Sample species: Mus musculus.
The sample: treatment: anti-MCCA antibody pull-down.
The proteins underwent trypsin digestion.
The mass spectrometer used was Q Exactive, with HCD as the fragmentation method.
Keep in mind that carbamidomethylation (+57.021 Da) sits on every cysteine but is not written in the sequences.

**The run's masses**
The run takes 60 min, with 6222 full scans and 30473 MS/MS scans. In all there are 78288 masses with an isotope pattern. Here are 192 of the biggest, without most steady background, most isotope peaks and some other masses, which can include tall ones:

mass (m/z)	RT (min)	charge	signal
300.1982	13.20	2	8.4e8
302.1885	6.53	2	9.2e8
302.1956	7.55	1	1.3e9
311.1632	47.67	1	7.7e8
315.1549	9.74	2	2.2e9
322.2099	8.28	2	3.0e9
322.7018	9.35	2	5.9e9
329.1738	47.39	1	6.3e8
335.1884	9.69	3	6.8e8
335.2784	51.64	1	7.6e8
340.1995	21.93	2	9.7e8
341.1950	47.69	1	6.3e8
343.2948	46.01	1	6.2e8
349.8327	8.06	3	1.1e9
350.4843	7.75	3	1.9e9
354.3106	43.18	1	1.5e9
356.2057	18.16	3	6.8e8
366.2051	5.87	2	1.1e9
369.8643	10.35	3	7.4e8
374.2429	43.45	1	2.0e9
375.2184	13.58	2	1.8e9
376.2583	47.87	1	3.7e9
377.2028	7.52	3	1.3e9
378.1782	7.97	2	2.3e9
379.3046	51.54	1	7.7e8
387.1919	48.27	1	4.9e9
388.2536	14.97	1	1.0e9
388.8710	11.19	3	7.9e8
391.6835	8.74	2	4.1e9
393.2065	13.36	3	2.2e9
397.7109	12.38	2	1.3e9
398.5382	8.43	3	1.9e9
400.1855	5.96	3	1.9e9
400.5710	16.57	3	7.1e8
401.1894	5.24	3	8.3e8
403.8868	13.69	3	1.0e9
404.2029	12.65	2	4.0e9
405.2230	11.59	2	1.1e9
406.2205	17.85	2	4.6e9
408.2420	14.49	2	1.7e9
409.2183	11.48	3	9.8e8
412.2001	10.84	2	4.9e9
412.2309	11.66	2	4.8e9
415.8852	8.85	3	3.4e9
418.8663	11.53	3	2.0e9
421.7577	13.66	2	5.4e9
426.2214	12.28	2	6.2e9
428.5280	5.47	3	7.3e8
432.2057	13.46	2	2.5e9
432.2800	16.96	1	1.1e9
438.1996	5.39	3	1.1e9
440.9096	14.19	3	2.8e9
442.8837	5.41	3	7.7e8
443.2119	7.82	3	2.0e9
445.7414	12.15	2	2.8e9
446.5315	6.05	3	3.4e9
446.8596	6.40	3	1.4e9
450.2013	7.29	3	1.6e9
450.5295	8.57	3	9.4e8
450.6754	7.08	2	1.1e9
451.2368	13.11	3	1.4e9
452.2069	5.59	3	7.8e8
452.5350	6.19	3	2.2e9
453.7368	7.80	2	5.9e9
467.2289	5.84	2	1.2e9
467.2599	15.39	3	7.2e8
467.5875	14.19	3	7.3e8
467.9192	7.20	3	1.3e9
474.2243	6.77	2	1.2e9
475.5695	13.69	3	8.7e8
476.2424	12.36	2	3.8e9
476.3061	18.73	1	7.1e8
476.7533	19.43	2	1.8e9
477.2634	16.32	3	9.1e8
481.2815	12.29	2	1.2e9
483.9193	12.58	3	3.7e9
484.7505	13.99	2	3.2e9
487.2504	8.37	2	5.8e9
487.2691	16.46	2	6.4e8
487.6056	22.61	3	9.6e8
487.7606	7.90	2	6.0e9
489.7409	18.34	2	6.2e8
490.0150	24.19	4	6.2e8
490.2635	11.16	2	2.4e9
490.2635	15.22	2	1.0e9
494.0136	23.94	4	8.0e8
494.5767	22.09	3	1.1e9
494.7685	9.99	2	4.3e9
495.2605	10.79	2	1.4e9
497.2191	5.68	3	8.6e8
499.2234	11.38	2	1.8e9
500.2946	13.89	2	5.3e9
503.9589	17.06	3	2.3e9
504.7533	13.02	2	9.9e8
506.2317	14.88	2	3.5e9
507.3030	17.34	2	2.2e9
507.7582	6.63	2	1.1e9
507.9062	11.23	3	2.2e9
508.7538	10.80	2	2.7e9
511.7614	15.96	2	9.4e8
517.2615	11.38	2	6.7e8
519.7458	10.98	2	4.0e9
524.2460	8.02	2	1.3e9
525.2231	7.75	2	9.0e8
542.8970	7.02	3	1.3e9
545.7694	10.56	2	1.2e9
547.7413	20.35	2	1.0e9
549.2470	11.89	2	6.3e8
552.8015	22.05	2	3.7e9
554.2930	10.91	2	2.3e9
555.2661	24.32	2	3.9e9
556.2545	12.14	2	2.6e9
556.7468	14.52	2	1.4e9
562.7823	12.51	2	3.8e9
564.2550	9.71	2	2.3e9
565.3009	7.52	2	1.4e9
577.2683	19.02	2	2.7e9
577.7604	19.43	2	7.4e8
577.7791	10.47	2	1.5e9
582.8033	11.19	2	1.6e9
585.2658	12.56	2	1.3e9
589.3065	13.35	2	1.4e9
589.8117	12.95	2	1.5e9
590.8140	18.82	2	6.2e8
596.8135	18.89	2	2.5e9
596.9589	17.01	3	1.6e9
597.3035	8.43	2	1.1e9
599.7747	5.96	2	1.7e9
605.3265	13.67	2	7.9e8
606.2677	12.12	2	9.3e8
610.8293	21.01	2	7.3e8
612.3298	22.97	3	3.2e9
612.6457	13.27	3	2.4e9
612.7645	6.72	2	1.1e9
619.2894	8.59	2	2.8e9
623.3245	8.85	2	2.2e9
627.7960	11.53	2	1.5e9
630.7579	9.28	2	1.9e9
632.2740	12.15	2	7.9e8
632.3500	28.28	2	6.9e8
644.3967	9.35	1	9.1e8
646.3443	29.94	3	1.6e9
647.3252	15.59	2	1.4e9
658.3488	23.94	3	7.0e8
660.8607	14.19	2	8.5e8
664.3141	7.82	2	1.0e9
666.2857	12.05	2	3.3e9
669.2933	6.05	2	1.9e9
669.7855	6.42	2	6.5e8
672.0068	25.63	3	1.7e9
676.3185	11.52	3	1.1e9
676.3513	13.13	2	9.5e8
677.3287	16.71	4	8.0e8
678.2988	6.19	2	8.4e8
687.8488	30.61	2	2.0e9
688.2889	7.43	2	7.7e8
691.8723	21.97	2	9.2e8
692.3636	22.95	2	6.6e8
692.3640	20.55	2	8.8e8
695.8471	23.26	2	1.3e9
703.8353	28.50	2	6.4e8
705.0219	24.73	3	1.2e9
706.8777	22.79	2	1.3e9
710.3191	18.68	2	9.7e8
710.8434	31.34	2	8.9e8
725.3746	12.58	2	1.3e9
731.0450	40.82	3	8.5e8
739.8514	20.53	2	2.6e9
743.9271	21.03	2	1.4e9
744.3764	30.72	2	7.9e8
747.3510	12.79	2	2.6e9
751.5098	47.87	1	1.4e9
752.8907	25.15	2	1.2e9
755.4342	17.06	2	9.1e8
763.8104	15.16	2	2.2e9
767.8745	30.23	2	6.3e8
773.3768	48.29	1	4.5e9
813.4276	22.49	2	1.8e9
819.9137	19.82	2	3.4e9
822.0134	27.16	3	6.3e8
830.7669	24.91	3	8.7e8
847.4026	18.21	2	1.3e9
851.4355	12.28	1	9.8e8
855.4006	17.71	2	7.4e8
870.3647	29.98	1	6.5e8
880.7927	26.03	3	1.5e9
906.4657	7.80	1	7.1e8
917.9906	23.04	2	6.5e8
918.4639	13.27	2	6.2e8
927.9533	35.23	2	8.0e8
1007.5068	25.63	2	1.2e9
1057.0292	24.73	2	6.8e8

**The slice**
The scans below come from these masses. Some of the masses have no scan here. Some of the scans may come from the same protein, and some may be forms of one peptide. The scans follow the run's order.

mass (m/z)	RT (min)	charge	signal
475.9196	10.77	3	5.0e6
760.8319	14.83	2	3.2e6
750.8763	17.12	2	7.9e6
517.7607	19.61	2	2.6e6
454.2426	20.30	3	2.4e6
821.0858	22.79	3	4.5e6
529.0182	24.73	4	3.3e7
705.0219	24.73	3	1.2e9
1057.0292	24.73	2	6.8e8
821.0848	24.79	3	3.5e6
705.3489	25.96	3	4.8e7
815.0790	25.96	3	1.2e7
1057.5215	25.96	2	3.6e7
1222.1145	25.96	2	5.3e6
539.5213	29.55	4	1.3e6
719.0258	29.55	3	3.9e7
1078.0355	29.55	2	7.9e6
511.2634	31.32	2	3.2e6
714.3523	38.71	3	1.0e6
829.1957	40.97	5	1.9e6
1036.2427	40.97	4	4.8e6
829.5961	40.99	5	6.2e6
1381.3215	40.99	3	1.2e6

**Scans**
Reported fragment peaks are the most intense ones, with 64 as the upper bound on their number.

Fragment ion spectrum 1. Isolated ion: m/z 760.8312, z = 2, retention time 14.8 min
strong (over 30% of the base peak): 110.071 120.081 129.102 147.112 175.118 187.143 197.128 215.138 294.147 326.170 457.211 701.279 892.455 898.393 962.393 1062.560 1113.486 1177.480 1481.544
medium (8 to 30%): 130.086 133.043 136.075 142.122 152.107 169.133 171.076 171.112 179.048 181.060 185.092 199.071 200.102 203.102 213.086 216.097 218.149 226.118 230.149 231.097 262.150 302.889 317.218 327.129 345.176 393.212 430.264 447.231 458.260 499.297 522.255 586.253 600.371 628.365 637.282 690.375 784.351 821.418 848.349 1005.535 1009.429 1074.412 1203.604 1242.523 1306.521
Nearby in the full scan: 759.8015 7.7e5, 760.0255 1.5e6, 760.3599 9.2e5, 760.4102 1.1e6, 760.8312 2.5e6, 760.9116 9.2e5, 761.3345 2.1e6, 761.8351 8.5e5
Peak identities: none made
Putative peptide: no confident match

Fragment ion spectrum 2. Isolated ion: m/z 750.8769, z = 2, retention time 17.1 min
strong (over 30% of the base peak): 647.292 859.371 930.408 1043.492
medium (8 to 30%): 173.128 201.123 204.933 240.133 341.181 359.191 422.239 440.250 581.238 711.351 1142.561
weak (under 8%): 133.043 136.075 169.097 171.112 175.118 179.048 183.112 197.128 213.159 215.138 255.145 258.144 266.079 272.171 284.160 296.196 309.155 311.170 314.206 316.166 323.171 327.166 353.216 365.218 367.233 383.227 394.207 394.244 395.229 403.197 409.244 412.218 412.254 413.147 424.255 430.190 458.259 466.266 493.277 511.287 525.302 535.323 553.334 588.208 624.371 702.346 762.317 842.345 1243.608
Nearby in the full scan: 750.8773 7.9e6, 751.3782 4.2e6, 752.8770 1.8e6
Peak identities: 133.04: immonium C(cam) | 169.10: int AP | 173.13: int SI-CO | 175.12: y1 | 183.11: int SI-H2O | 197.13: int IT-H2O | 201.12: int SI | 213.16: int VL | 215.14: int IT | 240.13: b3-H2O | 255.15: y2-NH3 | 258.14: b3 | 272.17: y2 | 296.20: int ITV-H2O | 314.21: int ITV | 341.18: b4-H2O | 359.19: b4 | 430.19: y7²⁺ | 440.25: b5-H2O | 458.26: b5 | 553.33: b6-H2O | 588.21: int PDSCQ | 624.37: b7-H2O | 647.29: y5 | 762.32: y6 | 842.35: y7-NH3 | 859.37: y7 | 930.41: y8 | 1043.49: y9 | 1142.56: y10 | 1243.61: y11
Putative peptide: GSITVLAPDSCQPR
Chance of being right: 0.99

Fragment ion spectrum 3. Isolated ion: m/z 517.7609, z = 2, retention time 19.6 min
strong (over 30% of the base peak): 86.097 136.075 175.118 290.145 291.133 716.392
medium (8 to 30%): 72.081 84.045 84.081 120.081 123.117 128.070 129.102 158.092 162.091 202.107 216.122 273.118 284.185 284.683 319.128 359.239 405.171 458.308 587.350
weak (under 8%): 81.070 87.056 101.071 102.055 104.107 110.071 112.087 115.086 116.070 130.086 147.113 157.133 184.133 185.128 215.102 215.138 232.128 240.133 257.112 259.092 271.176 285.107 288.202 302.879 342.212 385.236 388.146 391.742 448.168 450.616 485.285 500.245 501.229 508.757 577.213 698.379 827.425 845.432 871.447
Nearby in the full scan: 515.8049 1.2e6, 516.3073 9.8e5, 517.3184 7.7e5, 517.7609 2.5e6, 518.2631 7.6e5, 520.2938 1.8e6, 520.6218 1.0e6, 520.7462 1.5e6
Peak identities: 72.08: immonium V | 84.05: immonium E-H2O | 86.10: immonium L/I | 102.06: immonium E | 112.09: immonium R-NH3 | 136.08: immonium Y | 157.13: int AL-CO | 158.09: y1-NH3 | 162.09: a1 | 175.12: y1 | 185.13: int AL | 259.09: int EE | 271.18: y2-NH3 | 288.20: y2 | 291.13: a2 | 319.13: b2 | 342.21: y3-NH3 | 359.24: y3 | 448.17: b3 | 458.31: y4 | 508.76: prec-H2O²⁺ | 577.21: b4 | 587.35: y5 | 698.38: y6-H2O | 716.39: y6 | 827.43: y7-H2O | 845.43: y7
Putative peptide: (+26.02)-YEEEVALR
Chance of being right: 0.90

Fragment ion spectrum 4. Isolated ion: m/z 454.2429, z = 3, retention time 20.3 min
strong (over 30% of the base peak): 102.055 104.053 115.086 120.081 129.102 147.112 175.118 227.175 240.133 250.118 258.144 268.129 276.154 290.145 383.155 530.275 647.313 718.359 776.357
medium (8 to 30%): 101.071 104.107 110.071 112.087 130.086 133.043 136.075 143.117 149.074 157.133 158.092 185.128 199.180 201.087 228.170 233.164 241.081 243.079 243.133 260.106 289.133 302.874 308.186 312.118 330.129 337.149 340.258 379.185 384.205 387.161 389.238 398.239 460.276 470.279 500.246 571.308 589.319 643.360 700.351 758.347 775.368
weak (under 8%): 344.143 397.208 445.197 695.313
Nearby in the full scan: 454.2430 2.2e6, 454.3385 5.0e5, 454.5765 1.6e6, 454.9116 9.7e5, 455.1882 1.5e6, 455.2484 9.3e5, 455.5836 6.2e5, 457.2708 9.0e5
Peak identities: 102.06: immonium E | 129.10: y1-H2O | 130.09: y1-NH3 | 133.04: a1 | 147.11: y1 | 258.14: y2-H2O | 276.15: y2 | 289.13: b2 | 384.21: b3-H2O | 389.24: y3 | 460.28: y4 | 530.28: b5 | 571.31: y5-H2O | 589.32: y5 | 643.36: b6 | 700.35: y6-H2O | 718.36: y6
Putative peptide: CKLAGLEEALQ(+0.98)K
Chance of being right: 0.99

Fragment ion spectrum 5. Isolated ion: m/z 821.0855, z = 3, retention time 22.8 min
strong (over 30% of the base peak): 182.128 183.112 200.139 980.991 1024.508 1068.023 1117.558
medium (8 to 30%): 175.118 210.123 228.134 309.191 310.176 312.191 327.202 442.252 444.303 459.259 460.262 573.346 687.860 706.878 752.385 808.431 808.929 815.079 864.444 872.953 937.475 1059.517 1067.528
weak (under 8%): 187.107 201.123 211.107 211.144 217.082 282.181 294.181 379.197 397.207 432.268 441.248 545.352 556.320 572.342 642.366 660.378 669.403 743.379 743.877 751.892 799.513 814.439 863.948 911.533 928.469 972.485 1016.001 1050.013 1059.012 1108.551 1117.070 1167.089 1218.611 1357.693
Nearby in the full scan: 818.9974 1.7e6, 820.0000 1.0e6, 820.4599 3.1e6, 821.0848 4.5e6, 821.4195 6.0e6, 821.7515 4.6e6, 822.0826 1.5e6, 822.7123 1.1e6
Peak identities: 175.12: y1 | 187.11: int VS | 200.14: a2 | 210.12: b2-H2O | 211.11: b2-NH3 | 217.08: int SE | 228.13: b2 | 309.19: b3-H2O | 310.18: b3-NH3 | 327.20: b3 | 397.21: b4-NH3 | 444.30: y3 | 556.32: y4-NH3 | 573.35: y4 | 669.40: y5-NH3 | 687.86: y11²⁺ | 743.38: y12-NH3²⁺ | 743.88: y12-NH3²⁺ M+1 | 751.89: y12²⁺ | 799.51: y6 | 808.43: y13²⁺ | 808.93: y13²⁺ M+1 | 815.08: prec-H2O³⁺ | 863.95: y14-H2O²⁺ | 864.44: y14-NH3²⁺ | 872.95: y14²⁺ | 911.53: y7-NH3 | 928.47: y15-H2O²⁺ | 937.48: y15²⁺ | 972.49: y16-NH3²⁺ | 980.99: y16²⁺ | 1016.00: y17-NH3²⁺ | 1024.51: y17²⁺ | 1059.01: y18-H2O²⁺ | 1059.52: y18-NH3²⁺ | 1068.02: y18²⁺ | 1108.55: y19-H2O²⁺ | 1117.56: y19²⁺ | 1167.09: y20²⁺ | 1357.69: y11-NH3
Putative peptide: QVVSSSEQ(+0.98)LQSCQAEIIELRR
Chance of being right: 0.60
Runners-up: QVVSSSEQLQ(+0.98)SCQAEIIELRR (0.35)
Localization is not certain.

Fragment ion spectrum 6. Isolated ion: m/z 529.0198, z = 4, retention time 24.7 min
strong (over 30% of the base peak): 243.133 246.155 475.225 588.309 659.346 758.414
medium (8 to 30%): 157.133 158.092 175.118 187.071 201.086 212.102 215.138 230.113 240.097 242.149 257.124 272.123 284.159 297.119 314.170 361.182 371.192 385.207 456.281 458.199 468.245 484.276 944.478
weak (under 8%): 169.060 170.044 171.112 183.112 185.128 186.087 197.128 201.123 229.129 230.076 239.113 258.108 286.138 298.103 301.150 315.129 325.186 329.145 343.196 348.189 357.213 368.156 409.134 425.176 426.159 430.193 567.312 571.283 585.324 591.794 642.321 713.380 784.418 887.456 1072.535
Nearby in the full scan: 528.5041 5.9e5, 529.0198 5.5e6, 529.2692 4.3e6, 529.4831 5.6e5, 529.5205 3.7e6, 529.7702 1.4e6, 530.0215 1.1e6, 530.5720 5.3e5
Peak identities: 157.13: int AL-CO | 158.09: y1-NH3 | 169.06: int GE-H2O | 171.11: int AV | 175.12: y1 | 183.11: int VT-H2O | 185.13: int AL | 186.09: int QG | 187.07: int GE | 201.09: int EA | 201.12: int VT | 212.10: int TQ-H2O | 215.14: a2 | 229.13: y2-NH3 | 230.08: int ND | 230.11: int TQ | 240.10: int EQ-H2O | 242.15: int AAV | 243.13: b2 | 246.16: y2 | 257.12: int QQ | 258.11: int EQ | 272.12: int EAA | 286.14: int GEV | 297.12: int QGE-H2O | 301.15: int TQA | 314.17: b3 | 315.13: int QGE | 329.15: int QAE | 343.20: int AAVT | 357.21: a4 | 361.18: y3 | 371.19: int EAAV | 385.21: b4 | 430.19: int TQAE | 456.28: a5 | 458.20: y4-NH3 | 475.23: y4 | 484.28: b5 | 567.31: b6-H2O | 571.28: y5-NH3 | 585.32: b6 | 588.31: y5 | 591.79: y11-H2O²⁺ | 642.32: y6-NH3 | 659.35: y6 | 713.38: b7 | 758.41: y7 | 784.42: b8 | 887.46: y8 | 944.48: y9 | 1072.54: y10
Putative peptide: LEAAVTQAEQQGEVALNDAR
Chance of being right: 0.99

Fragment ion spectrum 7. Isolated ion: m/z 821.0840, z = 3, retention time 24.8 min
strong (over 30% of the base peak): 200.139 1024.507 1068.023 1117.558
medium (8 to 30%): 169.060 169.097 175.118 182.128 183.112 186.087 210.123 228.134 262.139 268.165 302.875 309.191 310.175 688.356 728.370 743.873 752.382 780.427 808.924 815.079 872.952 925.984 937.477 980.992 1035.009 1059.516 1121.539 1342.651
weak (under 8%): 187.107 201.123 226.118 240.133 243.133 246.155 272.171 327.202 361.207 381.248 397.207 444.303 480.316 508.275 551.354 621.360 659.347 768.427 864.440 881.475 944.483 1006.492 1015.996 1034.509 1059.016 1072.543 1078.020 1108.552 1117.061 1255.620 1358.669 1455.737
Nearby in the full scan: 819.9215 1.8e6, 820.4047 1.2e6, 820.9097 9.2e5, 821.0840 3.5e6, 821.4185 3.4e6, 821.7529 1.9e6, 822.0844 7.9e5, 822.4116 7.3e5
Peak identities: 169.10: int VS-H2O | 175.12: y1 | 187.11: int VS | 200.14: a2 | 210.12: b2-H2O | 228.13: b2 | 243.13: int EI | 309.19: b3-H2O | 310.18: b3-NH3 | 327.20: b3 | 397.21: b4-NH3 | 444.30: y3 | 688.36: y11²⁺ | 743.87: y12-NH3²⁺ | 752.38: y12²⁺ | 808.92: y13²⁺ | 815.08: prec-H2O³⁺ | 864.44: y14-NH3²⁺ | 872.95: y14²⁺ | 937.48: y15²⁺ | 980.99: y16²⁺ | 1016.00: y17-NH3²⁺ | 1024.51: y17²⁺ | 1059.02: y18-H2O²⁺ | 1059.52: y18-NH3²⁺ | 1068.02: y18²⁺ | 1108.55: y19-H2O²⁺ | 1117.56: y19²⁺ | 1358.67: y11-NH3
Putative peptide: QVVSSSEQLQSCQ(+0.98)AEIIELRR
Chance of being right: 0.85

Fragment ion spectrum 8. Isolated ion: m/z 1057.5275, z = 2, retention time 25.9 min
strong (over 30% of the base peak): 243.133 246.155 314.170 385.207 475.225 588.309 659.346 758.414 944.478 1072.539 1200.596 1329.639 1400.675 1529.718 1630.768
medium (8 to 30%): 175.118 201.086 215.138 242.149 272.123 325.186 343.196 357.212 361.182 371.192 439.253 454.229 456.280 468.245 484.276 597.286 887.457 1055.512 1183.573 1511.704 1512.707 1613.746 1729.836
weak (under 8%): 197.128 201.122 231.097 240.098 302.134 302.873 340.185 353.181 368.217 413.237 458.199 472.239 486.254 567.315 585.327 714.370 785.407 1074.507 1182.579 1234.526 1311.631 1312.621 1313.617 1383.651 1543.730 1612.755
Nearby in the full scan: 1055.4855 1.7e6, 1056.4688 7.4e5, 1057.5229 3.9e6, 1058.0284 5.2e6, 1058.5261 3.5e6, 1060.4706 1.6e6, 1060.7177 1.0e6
Compared with scan 6, this peptide measures about 0.99 Da heavier. The peaks in common include that scan's y3, y4, y5, y6, y7, y8, y9 and y10. Moved by the same mass: that scan's b7 to 714.37, b8 to 785.41.
Peak identities: 175.12: y1 | 201.09: int EA | 201.12: int VT | 215.14: a2 | 231.10: int TQ(+0.98) | 242.15: int AAV | 243.13: b2 | 246.16: y2 | 272.12: int EAA | 302.13: int TQ(+0.98)A | 314.17: b3 | 343.20: int AAVT | 357.21: a4 | 361.18: y3 | 371.19: int EAAV | 385.21: b4 | 413.24: int EVAL | 456.28: a5 | 458.20: y4-NH3 | 475.23: y4 | 484.28: b5 | 567.32: b6-H2O | 585.33: b6 | 588.31: y5 | 659.35: y6 | 714.37: b7 | 758.41: y7 | 785.41: b8 | 887.46: y8 | 944.48: y9 | 1055.51: y10-NH3 | 1072.54: y10 | 1182.58: y11-H2O | 1183.57: y11-NH3 | 1200.60: y11 | 1311.63: y12-H2O | 1312.62: y12-NH3 | 1313.62: y12-NH3 M+1 | 1329.64: y12 | 1383.65: y13-NH3 | 1400.68: y13 | 1511.70: y14-H2O | 1512.71: y14-H2O M+1 | 1529.72: y14 | 1612.76: y15-H2O | 1613.75: y15-NH3 | 1630.77: y15 | 1729.84: y16
Putative peptide: LEAAVTQ(+0.98)AEQQGEVALNDAR
Chance of being right: 0.90

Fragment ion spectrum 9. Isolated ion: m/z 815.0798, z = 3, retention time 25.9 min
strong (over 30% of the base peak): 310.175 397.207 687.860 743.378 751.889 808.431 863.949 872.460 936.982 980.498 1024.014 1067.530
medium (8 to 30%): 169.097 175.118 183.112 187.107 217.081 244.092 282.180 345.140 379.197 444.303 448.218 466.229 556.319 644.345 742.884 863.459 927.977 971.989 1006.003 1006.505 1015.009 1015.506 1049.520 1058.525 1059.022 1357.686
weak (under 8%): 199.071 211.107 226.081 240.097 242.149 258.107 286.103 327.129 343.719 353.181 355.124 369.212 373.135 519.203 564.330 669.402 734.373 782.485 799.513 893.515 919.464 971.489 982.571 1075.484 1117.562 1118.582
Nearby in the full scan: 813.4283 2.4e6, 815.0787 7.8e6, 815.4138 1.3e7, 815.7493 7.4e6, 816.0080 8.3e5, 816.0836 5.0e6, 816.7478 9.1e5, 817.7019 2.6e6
Peak identities: 169.10: int VS-H2O | 175.12: y1 | 183.11: a2 | 187.11: int VS | 199.07: int SE-H2O | 211.11: b2 | 217.08: int SE | 240.10: int EQ-H2O | 242.15: int QL | 258.11: int EQ | 282.18: a3 | 310.18: b3 | 327.13: int SEQ-H2O | 343.72: y5²⁺ | 345.14: int SEQ | 369.21: a4 | 379.20: b4-H2O | 397.21: b4 | 444.30: y3 | 466.23: b5-H2O | 556.32: y4-NH3 | 564.33: y9²⁺ | 644.35: y10²⁺ | 669.40: y5-NH3 | 687.86: y11²⁺ | 742.88: y12-H2O²⁺ | 743.38: y12-NH3²⁺ | 751.89: y12²⁺ | 782.49: y6-NH3 | 799.51: y6 | 808.43: y13²⁺ | 863.46: y14-H2O²⁺ | 863.95: y14-NH3²⁺ | 872.46: y14²⁺ | 927.98: y15-H2O²⁺ | 936.98: y15²⁺ | 971.49: y16-H2O²⁺ | 971.99: y16-NH3²⁺ | 980.50: y16²⁺ | 982.57: y8-NH3 | 1015.01: y17-H2O²⁺ | 1015.51: y17-NH3²⁺ | 1024.01: y17²⁺ | 1058.53: y18-H2O²⁺ | 1059.02: y18-NH3²⁺ | 1067.53: y18²⁺ | 1357.69: y11-NH3
Putative peptide: (-17.03)-QVVSSSEQLQSCQAEIIELRR
Chance of being right: 0.99

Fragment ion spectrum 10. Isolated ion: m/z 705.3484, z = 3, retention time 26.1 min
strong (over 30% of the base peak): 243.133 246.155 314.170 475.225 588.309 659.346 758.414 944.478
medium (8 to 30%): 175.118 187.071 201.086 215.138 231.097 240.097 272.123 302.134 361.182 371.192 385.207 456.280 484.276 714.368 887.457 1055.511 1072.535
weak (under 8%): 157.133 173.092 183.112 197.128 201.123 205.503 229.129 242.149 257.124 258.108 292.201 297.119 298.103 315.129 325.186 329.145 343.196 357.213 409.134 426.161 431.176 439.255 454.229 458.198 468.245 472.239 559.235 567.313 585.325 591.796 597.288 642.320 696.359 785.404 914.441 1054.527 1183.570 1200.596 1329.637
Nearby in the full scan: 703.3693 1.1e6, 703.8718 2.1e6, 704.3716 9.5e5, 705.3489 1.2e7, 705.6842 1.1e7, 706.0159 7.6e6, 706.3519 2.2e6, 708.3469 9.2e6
Same neutral mass as scan 8, at another charge and at about the same time. Shared peaks include scan 8's y5, y6, y7, y8, y9, y10, y11 and y12.
Peak identities: 173.09: int EA-CO | 175.12: y1 | 183.11: int VT-H2O | 187.07: int GE | 201.09: int EA | 201.12: int VT | 215.14: a2 | 229.13: y2-NH3 | 231.10: int TQ(+0.98) | 240.10: int EQ-H2O | 242.15: int AAV | 243.13: b2 | 246.16: y2 | 257.12: int QQ | 258.11: int EQ | 272.12: int EAA | 297.12: int QGE-H2O | 302.13: int TQ(+0.98)A | 314.17: b3 | 315.13: int QGE | 329.15: int AEQ | 343.20: int AAVT | 357.21: a4 | 361.18: y3 | 371.19: int EAAV | 385.21: b4 | 431.18: int TQ(+0.98)AE | 456.28: a5 | 458.20: y4-NH3 | 475.23: y4 | 484.28: b5 | 567.31: b6-H2O | 585.33: b6 | 588.31: y5 | 591.80: y11-H2O²⁺ | 642.32: y6-NH3 | 659.35: y6 | 696.36: b7-H2O | 714.37: b7 | 758.41: y7 | 785.40: b8 | 887.46: y8 | 914.44: b9 | 944.48: y9 | 1054.53: y10-H2O | 1055.51: y10-NH3 | 1072.54: y10 | 1183.57: y11-NH3 | 1200.60: y11 | 1329.64: y12
Putative peptide: LEAAVTQ(+0.98)AEQQGEVALNDAR
Chance of being right: 0.99

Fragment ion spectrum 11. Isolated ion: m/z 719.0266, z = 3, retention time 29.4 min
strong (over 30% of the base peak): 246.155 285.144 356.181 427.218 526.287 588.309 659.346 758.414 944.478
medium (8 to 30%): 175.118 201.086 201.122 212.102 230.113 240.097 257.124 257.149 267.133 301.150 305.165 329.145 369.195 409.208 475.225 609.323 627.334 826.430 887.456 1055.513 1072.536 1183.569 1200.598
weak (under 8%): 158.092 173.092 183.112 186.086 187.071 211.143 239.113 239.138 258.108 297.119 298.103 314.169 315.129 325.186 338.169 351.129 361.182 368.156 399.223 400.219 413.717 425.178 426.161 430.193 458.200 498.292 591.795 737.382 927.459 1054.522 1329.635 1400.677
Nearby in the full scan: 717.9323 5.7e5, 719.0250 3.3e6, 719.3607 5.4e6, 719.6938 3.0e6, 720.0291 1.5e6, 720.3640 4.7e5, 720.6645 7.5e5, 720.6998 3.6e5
Relative to scan 6, this peptide measures about 42.01 Da heavier. The peaks in common include scan 6's y3, y4, y5, y6, y7, y8, y9 and y10. Moved by the same mass: scan 6's b2 to 285.14, b3 to 356.18, b4 to 427.22, b5 to 526.29, b6 to 627.33.
Peak identities: 158.09: y1-NH3 | 173.09: int EA-CO | 175.12: y1 | 183.11: int VT-H2O | 186.09: int QG | 187.07: int GE | 201.09: int EA | 201.12: int VT | 212.10: int TQ-H2O | 230.11: int TQ | 240.10: int EQ-H2O | 246.16: y2 | 257.12: int QQ | 257.15: a2 | 258.11: int EQ | 267.13: b2-H2O | 285.14: b2 | 297.12: int QGE-H2O | 301.15: int TQA | 315.13: int QGE | 329.15: int QAE | 338.17: b3-H2O | 356.18: b3 | 361.18: y3 | 399.22: a4 | 400.22: int AVTQ | 409.21: b4-H2O | 427.22: b4 | 430.19: int TQAE | 458.20: y4-NH3 | 475.23: y4 | 498.29: a5 | 526.29: b5 | 588.31: y5 | 591.80: y11-H2O²⁺ | 609.32: b6-H2O | 627.33: b6 | 659.35: y6 | 737.38: b7-H2O | 758.41: y7 | 826.43: b8 | 887.46: y8 | 927.46: y9-NH3 | 944.48: y9 | 1054.52: y10-H2O | 1055.51: y10-NH3 | 1072.54: y10 | 1183.57: y11-NH3 | 1200.60: y11 | 1329.64: y12 | 1400.68: y13
Putative peptide: (+42.01)-LEAAVTQAEQQGEVALNDAR
Chance of being right: 0.85

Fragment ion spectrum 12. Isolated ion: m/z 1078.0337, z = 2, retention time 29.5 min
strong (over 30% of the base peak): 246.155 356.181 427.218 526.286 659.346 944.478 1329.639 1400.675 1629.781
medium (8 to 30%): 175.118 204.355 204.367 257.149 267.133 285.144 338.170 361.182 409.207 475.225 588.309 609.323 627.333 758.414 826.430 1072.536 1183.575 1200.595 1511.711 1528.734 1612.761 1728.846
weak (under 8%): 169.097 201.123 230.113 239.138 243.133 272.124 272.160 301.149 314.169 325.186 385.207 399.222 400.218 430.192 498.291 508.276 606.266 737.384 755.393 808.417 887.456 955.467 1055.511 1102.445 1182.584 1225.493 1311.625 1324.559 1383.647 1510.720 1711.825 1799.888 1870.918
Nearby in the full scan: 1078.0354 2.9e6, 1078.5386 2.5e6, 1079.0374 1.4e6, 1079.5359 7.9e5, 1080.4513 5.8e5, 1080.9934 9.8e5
Same neutral mass as scan 11, in a different charge state and at about the same time. Shared peaks include scan 11's y6, y7, y8, y9, y10, y11, y12 and y13.
Peak identities: 175.12: y1 | 201.12: int VT | 230.11: int TQ | 246.16: y2 | 257.15: a2 | 267.13: b2-H2O | 272.12: int EAA | 272.16: int AVT | 285.14: b2 | 301.15: int TQA | 338.17: b3-H2O | 356.18: b3 | 361.18: y3 | 399.22: a4 | 400.22: int AVTQ | 409.21: b4-H2O | 427.22: b4 | 430.19: int TQAE | 475.23: y4 | 498.29: a5 | 508.28: b5-H2O | 526.29: b5 | 588.31: y5 | 609.32: b6-H2O | 627.33: b6 | 659.35: y6 | 737.38: b7-H2O | 755.39: b7 | 758.41: y7 | 808.42: b8-H2O | 826.43: b8 | 887.46: y8 | 944.48: y9 | 955.47: b9 | 1055.51: y10-NH3 | 1072.54: y10 | 1182.58: y11-H2O | 1183.58: y11-NH3 | 1200.60: y11 | 1311.63: y12-H2O | 1329.64: y12 | 1383.65: y13-NH3 | 1400.68: y13 | 1510.72: y14-H2O | 1511.71: y14-NH3 | 1528.73: y14 | 1612.76: y15-NH3 | 1629.78: y15 | 1711.83: y16-NH3 | 1728.85: y16 | 1799.89: y17 | 1870.92: y18
Putative peptide: (+42.01)-LEAAVTQAEQQGEVALNDAR
Chance of being right: 0.55

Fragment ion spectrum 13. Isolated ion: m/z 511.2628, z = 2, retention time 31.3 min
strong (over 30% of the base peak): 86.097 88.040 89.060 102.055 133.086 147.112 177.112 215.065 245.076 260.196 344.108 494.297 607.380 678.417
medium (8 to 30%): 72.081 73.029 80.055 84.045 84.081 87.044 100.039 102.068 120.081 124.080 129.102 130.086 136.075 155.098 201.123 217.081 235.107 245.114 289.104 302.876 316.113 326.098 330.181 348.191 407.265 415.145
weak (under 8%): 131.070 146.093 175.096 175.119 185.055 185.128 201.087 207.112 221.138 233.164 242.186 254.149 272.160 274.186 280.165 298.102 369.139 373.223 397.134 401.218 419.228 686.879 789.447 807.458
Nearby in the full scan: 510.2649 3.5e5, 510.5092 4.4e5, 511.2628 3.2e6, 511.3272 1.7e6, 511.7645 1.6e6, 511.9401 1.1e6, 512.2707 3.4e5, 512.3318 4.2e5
Peak identities: 84.05: b1 | 84.08: immonium K-NH3 | 86.10: immonium L/I | 88.04: immonium D | 102.06: immonium E | 129.10: y1-H2O | 130.09: y1-NH3 | 136.08: immonium Y | 147.11: y1 | 242.19: y2-H2O | 260.20: y2 | 348.19: int LYA | 397.13: b4-H2O | 415.15: b4 | 494.30: y4 | 607.38: y5
Putative peptide: (+26.02)-GSDELYAIK
Chance of being right: 0.85
Protein: Protein kinase C gamma type (Prkcg, P63318)

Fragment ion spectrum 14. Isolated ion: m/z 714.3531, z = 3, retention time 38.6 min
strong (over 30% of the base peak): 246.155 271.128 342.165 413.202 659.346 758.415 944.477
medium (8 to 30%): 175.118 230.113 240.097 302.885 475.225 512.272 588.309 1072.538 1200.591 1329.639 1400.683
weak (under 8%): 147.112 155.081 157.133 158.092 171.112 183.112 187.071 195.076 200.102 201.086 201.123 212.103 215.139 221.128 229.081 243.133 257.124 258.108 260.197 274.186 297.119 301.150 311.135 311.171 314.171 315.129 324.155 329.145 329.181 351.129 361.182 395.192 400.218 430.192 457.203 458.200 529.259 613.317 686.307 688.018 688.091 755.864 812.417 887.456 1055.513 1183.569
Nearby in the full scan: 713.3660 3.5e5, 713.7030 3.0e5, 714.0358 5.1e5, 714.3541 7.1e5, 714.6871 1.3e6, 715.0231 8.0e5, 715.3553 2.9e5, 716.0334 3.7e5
Relative to scan 6, this peptide measures about 27.99 Da heavier. Recurring here: scan 6's y3, y4, y5, y6, y7, y8, y9 and y10. Shifted by that mass: that scan's b2 to 271.13, b3 to 342.17, b4 to 413.20, b5 to 512.27, b6 to 613.32.
Peak identities: 158.09: y1-NH3 | 171.11: int AV | 175.12: y1 | 183.11: int VT-H2O | 187.07: int GE | 200.10: int QA | 201.09: int EA | 201.12: int VT | 212.10: int TQ-H2O | 230.11: int TQ | 240.10: int EQ-H2O | 243.13: a2 | 246.16: y2 | 257.12: int QQ | 258.11: int EQ | 271.13: b2 | 297.12: int QGE-H2O | 301.15: int TQA | 311.14: int QAE-H2O | 311.17: int VTQ-H2O | 314.17: a3 | 315.13: int QGE | 324.16: b3-H2O | 329.15: int QAE | 329.18: int VTQ | 342.17: b3 | 361.18: y3 | 395.19: b4-H2O | 400.22: int AVTQ | 413.20: b4 | 430.19: int TQAE | 457.20: int QAEQ | 458.20: y4-NH3 | 475.23: y4 | 512.27: b5 | 588.31: y5 | 613.32: b6 | 659.35: y6 | 755.86: y14-H2O²⁺ | 758.42: y7 | 812.42: b8 | 887.46: y8 | 944.48: y9 | 1055.51: y10-NH3 | 1072.54: y10 | 1183.57: y11-NH3 | 1200.59: y11 | 1329.64: y12 | 1400.68: y13
Putative peptide: (+27.99)-LEAAVTQAEQQGEVALNDAR
Chance of being right: 0.85

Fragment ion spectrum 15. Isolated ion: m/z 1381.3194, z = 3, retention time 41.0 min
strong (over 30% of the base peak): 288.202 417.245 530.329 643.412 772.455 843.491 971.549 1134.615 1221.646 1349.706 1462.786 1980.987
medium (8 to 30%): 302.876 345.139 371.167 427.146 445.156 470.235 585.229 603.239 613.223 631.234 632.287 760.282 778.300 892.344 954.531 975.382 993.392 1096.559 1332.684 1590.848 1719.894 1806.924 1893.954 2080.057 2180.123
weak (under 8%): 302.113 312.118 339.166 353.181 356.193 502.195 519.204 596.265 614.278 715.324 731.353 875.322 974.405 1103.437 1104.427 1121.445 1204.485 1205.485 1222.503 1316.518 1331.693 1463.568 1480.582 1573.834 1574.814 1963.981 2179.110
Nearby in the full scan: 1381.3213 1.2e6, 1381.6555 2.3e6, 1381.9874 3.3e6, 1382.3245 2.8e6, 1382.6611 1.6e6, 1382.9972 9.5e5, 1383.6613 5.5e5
Peak identities: 288.20: y2 | 302.11: int DW | 312.12: b3-H2O | 345.14: int SEQ | 356.19: int LNQ | 371.17: int NQQ | 417.25: y3 | 427.15: b4-H2O | 445.16: b4 | 470.24: int NQQV | 502.20: int AEDW | 530.33: y4 | 603.24: a5 | 613.22: b5-H2O | 631.23: b5 | 643.41: y5 | 772.46: y6 | 778.30: b6 | 843.49: y7 | 875.32: b7-NH3 | 892.34: b7 | 954.53: y8-NH3 | 971.55: y8 | 975.38: b8-H2O | 993.39: b8 | 1103.44: b9-H2O | 1104.43: b9-NH3 | 1121.45: b9 | 1134.62: y9 | 1204.49: b10-H2O | 1205.49: b10-H2O M+1 | 1221.65: y10 | 1222.50: b10 | 1331.69: y23²⁺ | 1332.68: y11-NH3 | 1349.71: y11 | 1462.79: y12 | 1463.57: b12-NH3 | 1480.58: b12 | 1590.85: y13 | 1719.89: y14 | 1806.92: y15 | 1893.95: y16 | 1980.99: y17 | 2080.06: y18 | 2179.11: y19 | 2180.12: y19 M+1
Putative peptide: EAEDWFNTQTEELNQQVVSSSEQLQSYQAEIIELR
Chance of being right: 0.99

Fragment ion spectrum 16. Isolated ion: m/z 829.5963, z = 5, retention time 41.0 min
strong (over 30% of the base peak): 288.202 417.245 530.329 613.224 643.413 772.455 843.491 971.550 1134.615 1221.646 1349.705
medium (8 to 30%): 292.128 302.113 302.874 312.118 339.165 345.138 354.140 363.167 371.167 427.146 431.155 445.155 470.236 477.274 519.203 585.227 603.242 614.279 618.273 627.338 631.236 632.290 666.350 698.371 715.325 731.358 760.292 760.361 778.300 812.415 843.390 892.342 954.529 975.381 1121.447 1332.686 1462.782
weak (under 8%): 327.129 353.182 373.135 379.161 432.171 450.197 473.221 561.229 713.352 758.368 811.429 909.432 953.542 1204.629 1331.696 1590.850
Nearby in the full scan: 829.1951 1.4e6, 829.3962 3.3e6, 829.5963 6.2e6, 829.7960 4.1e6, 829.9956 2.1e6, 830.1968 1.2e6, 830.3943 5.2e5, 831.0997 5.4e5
Peak identities: 288.20: y2 | 292.13: int YQ | 302.11: int DW | 312.12: b3-H2O | 327.13: int SEQ-H2O | 345.14: int SEQ | 363.17: int FNT | 371.17: int NQQ | 379.16: int QSY | 417.25: y3 | 427.15: b4-H2O | 431.16: int EDW | 432.17: int SSEQ | 445.16: b4 | 450.20: int SYQA | 470.24: int NQQV | 473.22: int TEEL | 477.27: y8-H2O²⁺ | 530.33: y4 | 603.24: a5 | 613.22: b5-H2O | 631.24: b5 | 643.41: y5 | 666.35: y11-H2O²⁺ | 760.29: b6-H2O | 772.46: y6 | 778.30: b6 | 843.49: y7 | 892.34: b7 | 953.54: y8-H2O | 954.53: y8-NH3 | 971.55: y8 | 975.38: b8-H2O | 1121.45: b9 | 1134.62: y9 | 1204.63: y10-NH3 | 1221.65: y10 | 1331.70: y23²⁺ | 1332.69: y11-NH3 | 1349.71: y11 | 1462.78: y12 | 1590.85: y13
Putative peptide: EAEDWFNTQTEELNQQVVSSSEQLQSYQAEIIELR picked at isotope +2
Chance of being right: 0.75
Runners-up: EAEDWFNTQTEELN(+0.98)QQVVSSSEQLQSYQAEIIELR picked at isotope +1 (0.15)
The 1 Da shift has two readings: isotope or deamidation.

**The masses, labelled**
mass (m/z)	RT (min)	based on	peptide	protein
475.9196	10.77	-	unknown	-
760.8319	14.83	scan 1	unknown	-
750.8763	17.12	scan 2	GSITVLAPDSCQPR	-
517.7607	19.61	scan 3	(+26.02)-YEEEVALR	-
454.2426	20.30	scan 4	CKLAGLEEALQ(+0.98)K	-
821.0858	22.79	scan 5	QVVSSSEQ(+0.98)LQSCQAEIIELRR (site uncertain)	-
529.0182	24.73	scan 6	LEAAVTQAEQQGEVALNDAR	-
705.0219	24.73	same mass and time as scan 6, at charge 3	LEAAVTQAEQQGEVALNDAR	-
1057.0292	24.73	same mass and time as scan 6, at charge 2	LEAAVTQAEQQGEVALNDAR	-
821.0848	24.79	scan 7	QVVSSSEQLQSCQ(+0.98)AEIIELRR	-
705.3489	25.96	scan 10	LEAAVTQ(+0.98)AEQQGEVALNDAR	-
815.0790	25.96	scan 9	(-17.03)-QVVSSSEQLQSCQAEIIELRR	-
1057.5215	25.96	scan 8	LEAAVTQ(+0.98)AEQQGEVALNDAR	-
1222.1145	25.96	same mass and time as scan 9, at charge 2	(-17.03)-QVVSSSEQLQSCQAEIIELRR	-
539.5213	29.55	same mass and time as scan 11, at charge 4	(+42.01)-LEAAVTQAEQQGEVALNDAR	-
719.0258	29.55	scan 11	(+42.01)-LEAAVTQAEQQGEVALNDAR	-
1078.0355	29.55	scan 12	(+42.01)-LEAAVTQAEQQGEVALNDAR (uncertain)	-
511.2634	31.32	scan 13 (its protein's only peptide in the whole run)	(+26.02)-GSDELYAIK	Prkcg (rests on one peptide)
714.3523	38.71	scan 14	(+27.99)-LEAAVTQAEQQGEVALNDAR	-
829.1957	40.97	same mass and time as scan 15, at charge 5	EAEDWFNTQTEELNQQVVSSSEQLQSYQAEIIELR	-
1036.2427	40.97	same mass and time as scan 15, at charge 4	EAEDWFNTQTEELNQQVVSSSEQLQSYQAEIIELR	-
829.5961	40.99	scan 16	EAEDWFNTQTEELNQQVVSSSEQLQSYQAEIIELR picked at isotope +2 (uncertain)	-
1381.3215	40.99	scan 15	EAEDWFNTQTEELNQQVVSSSEQLQSYQAEIIELR	-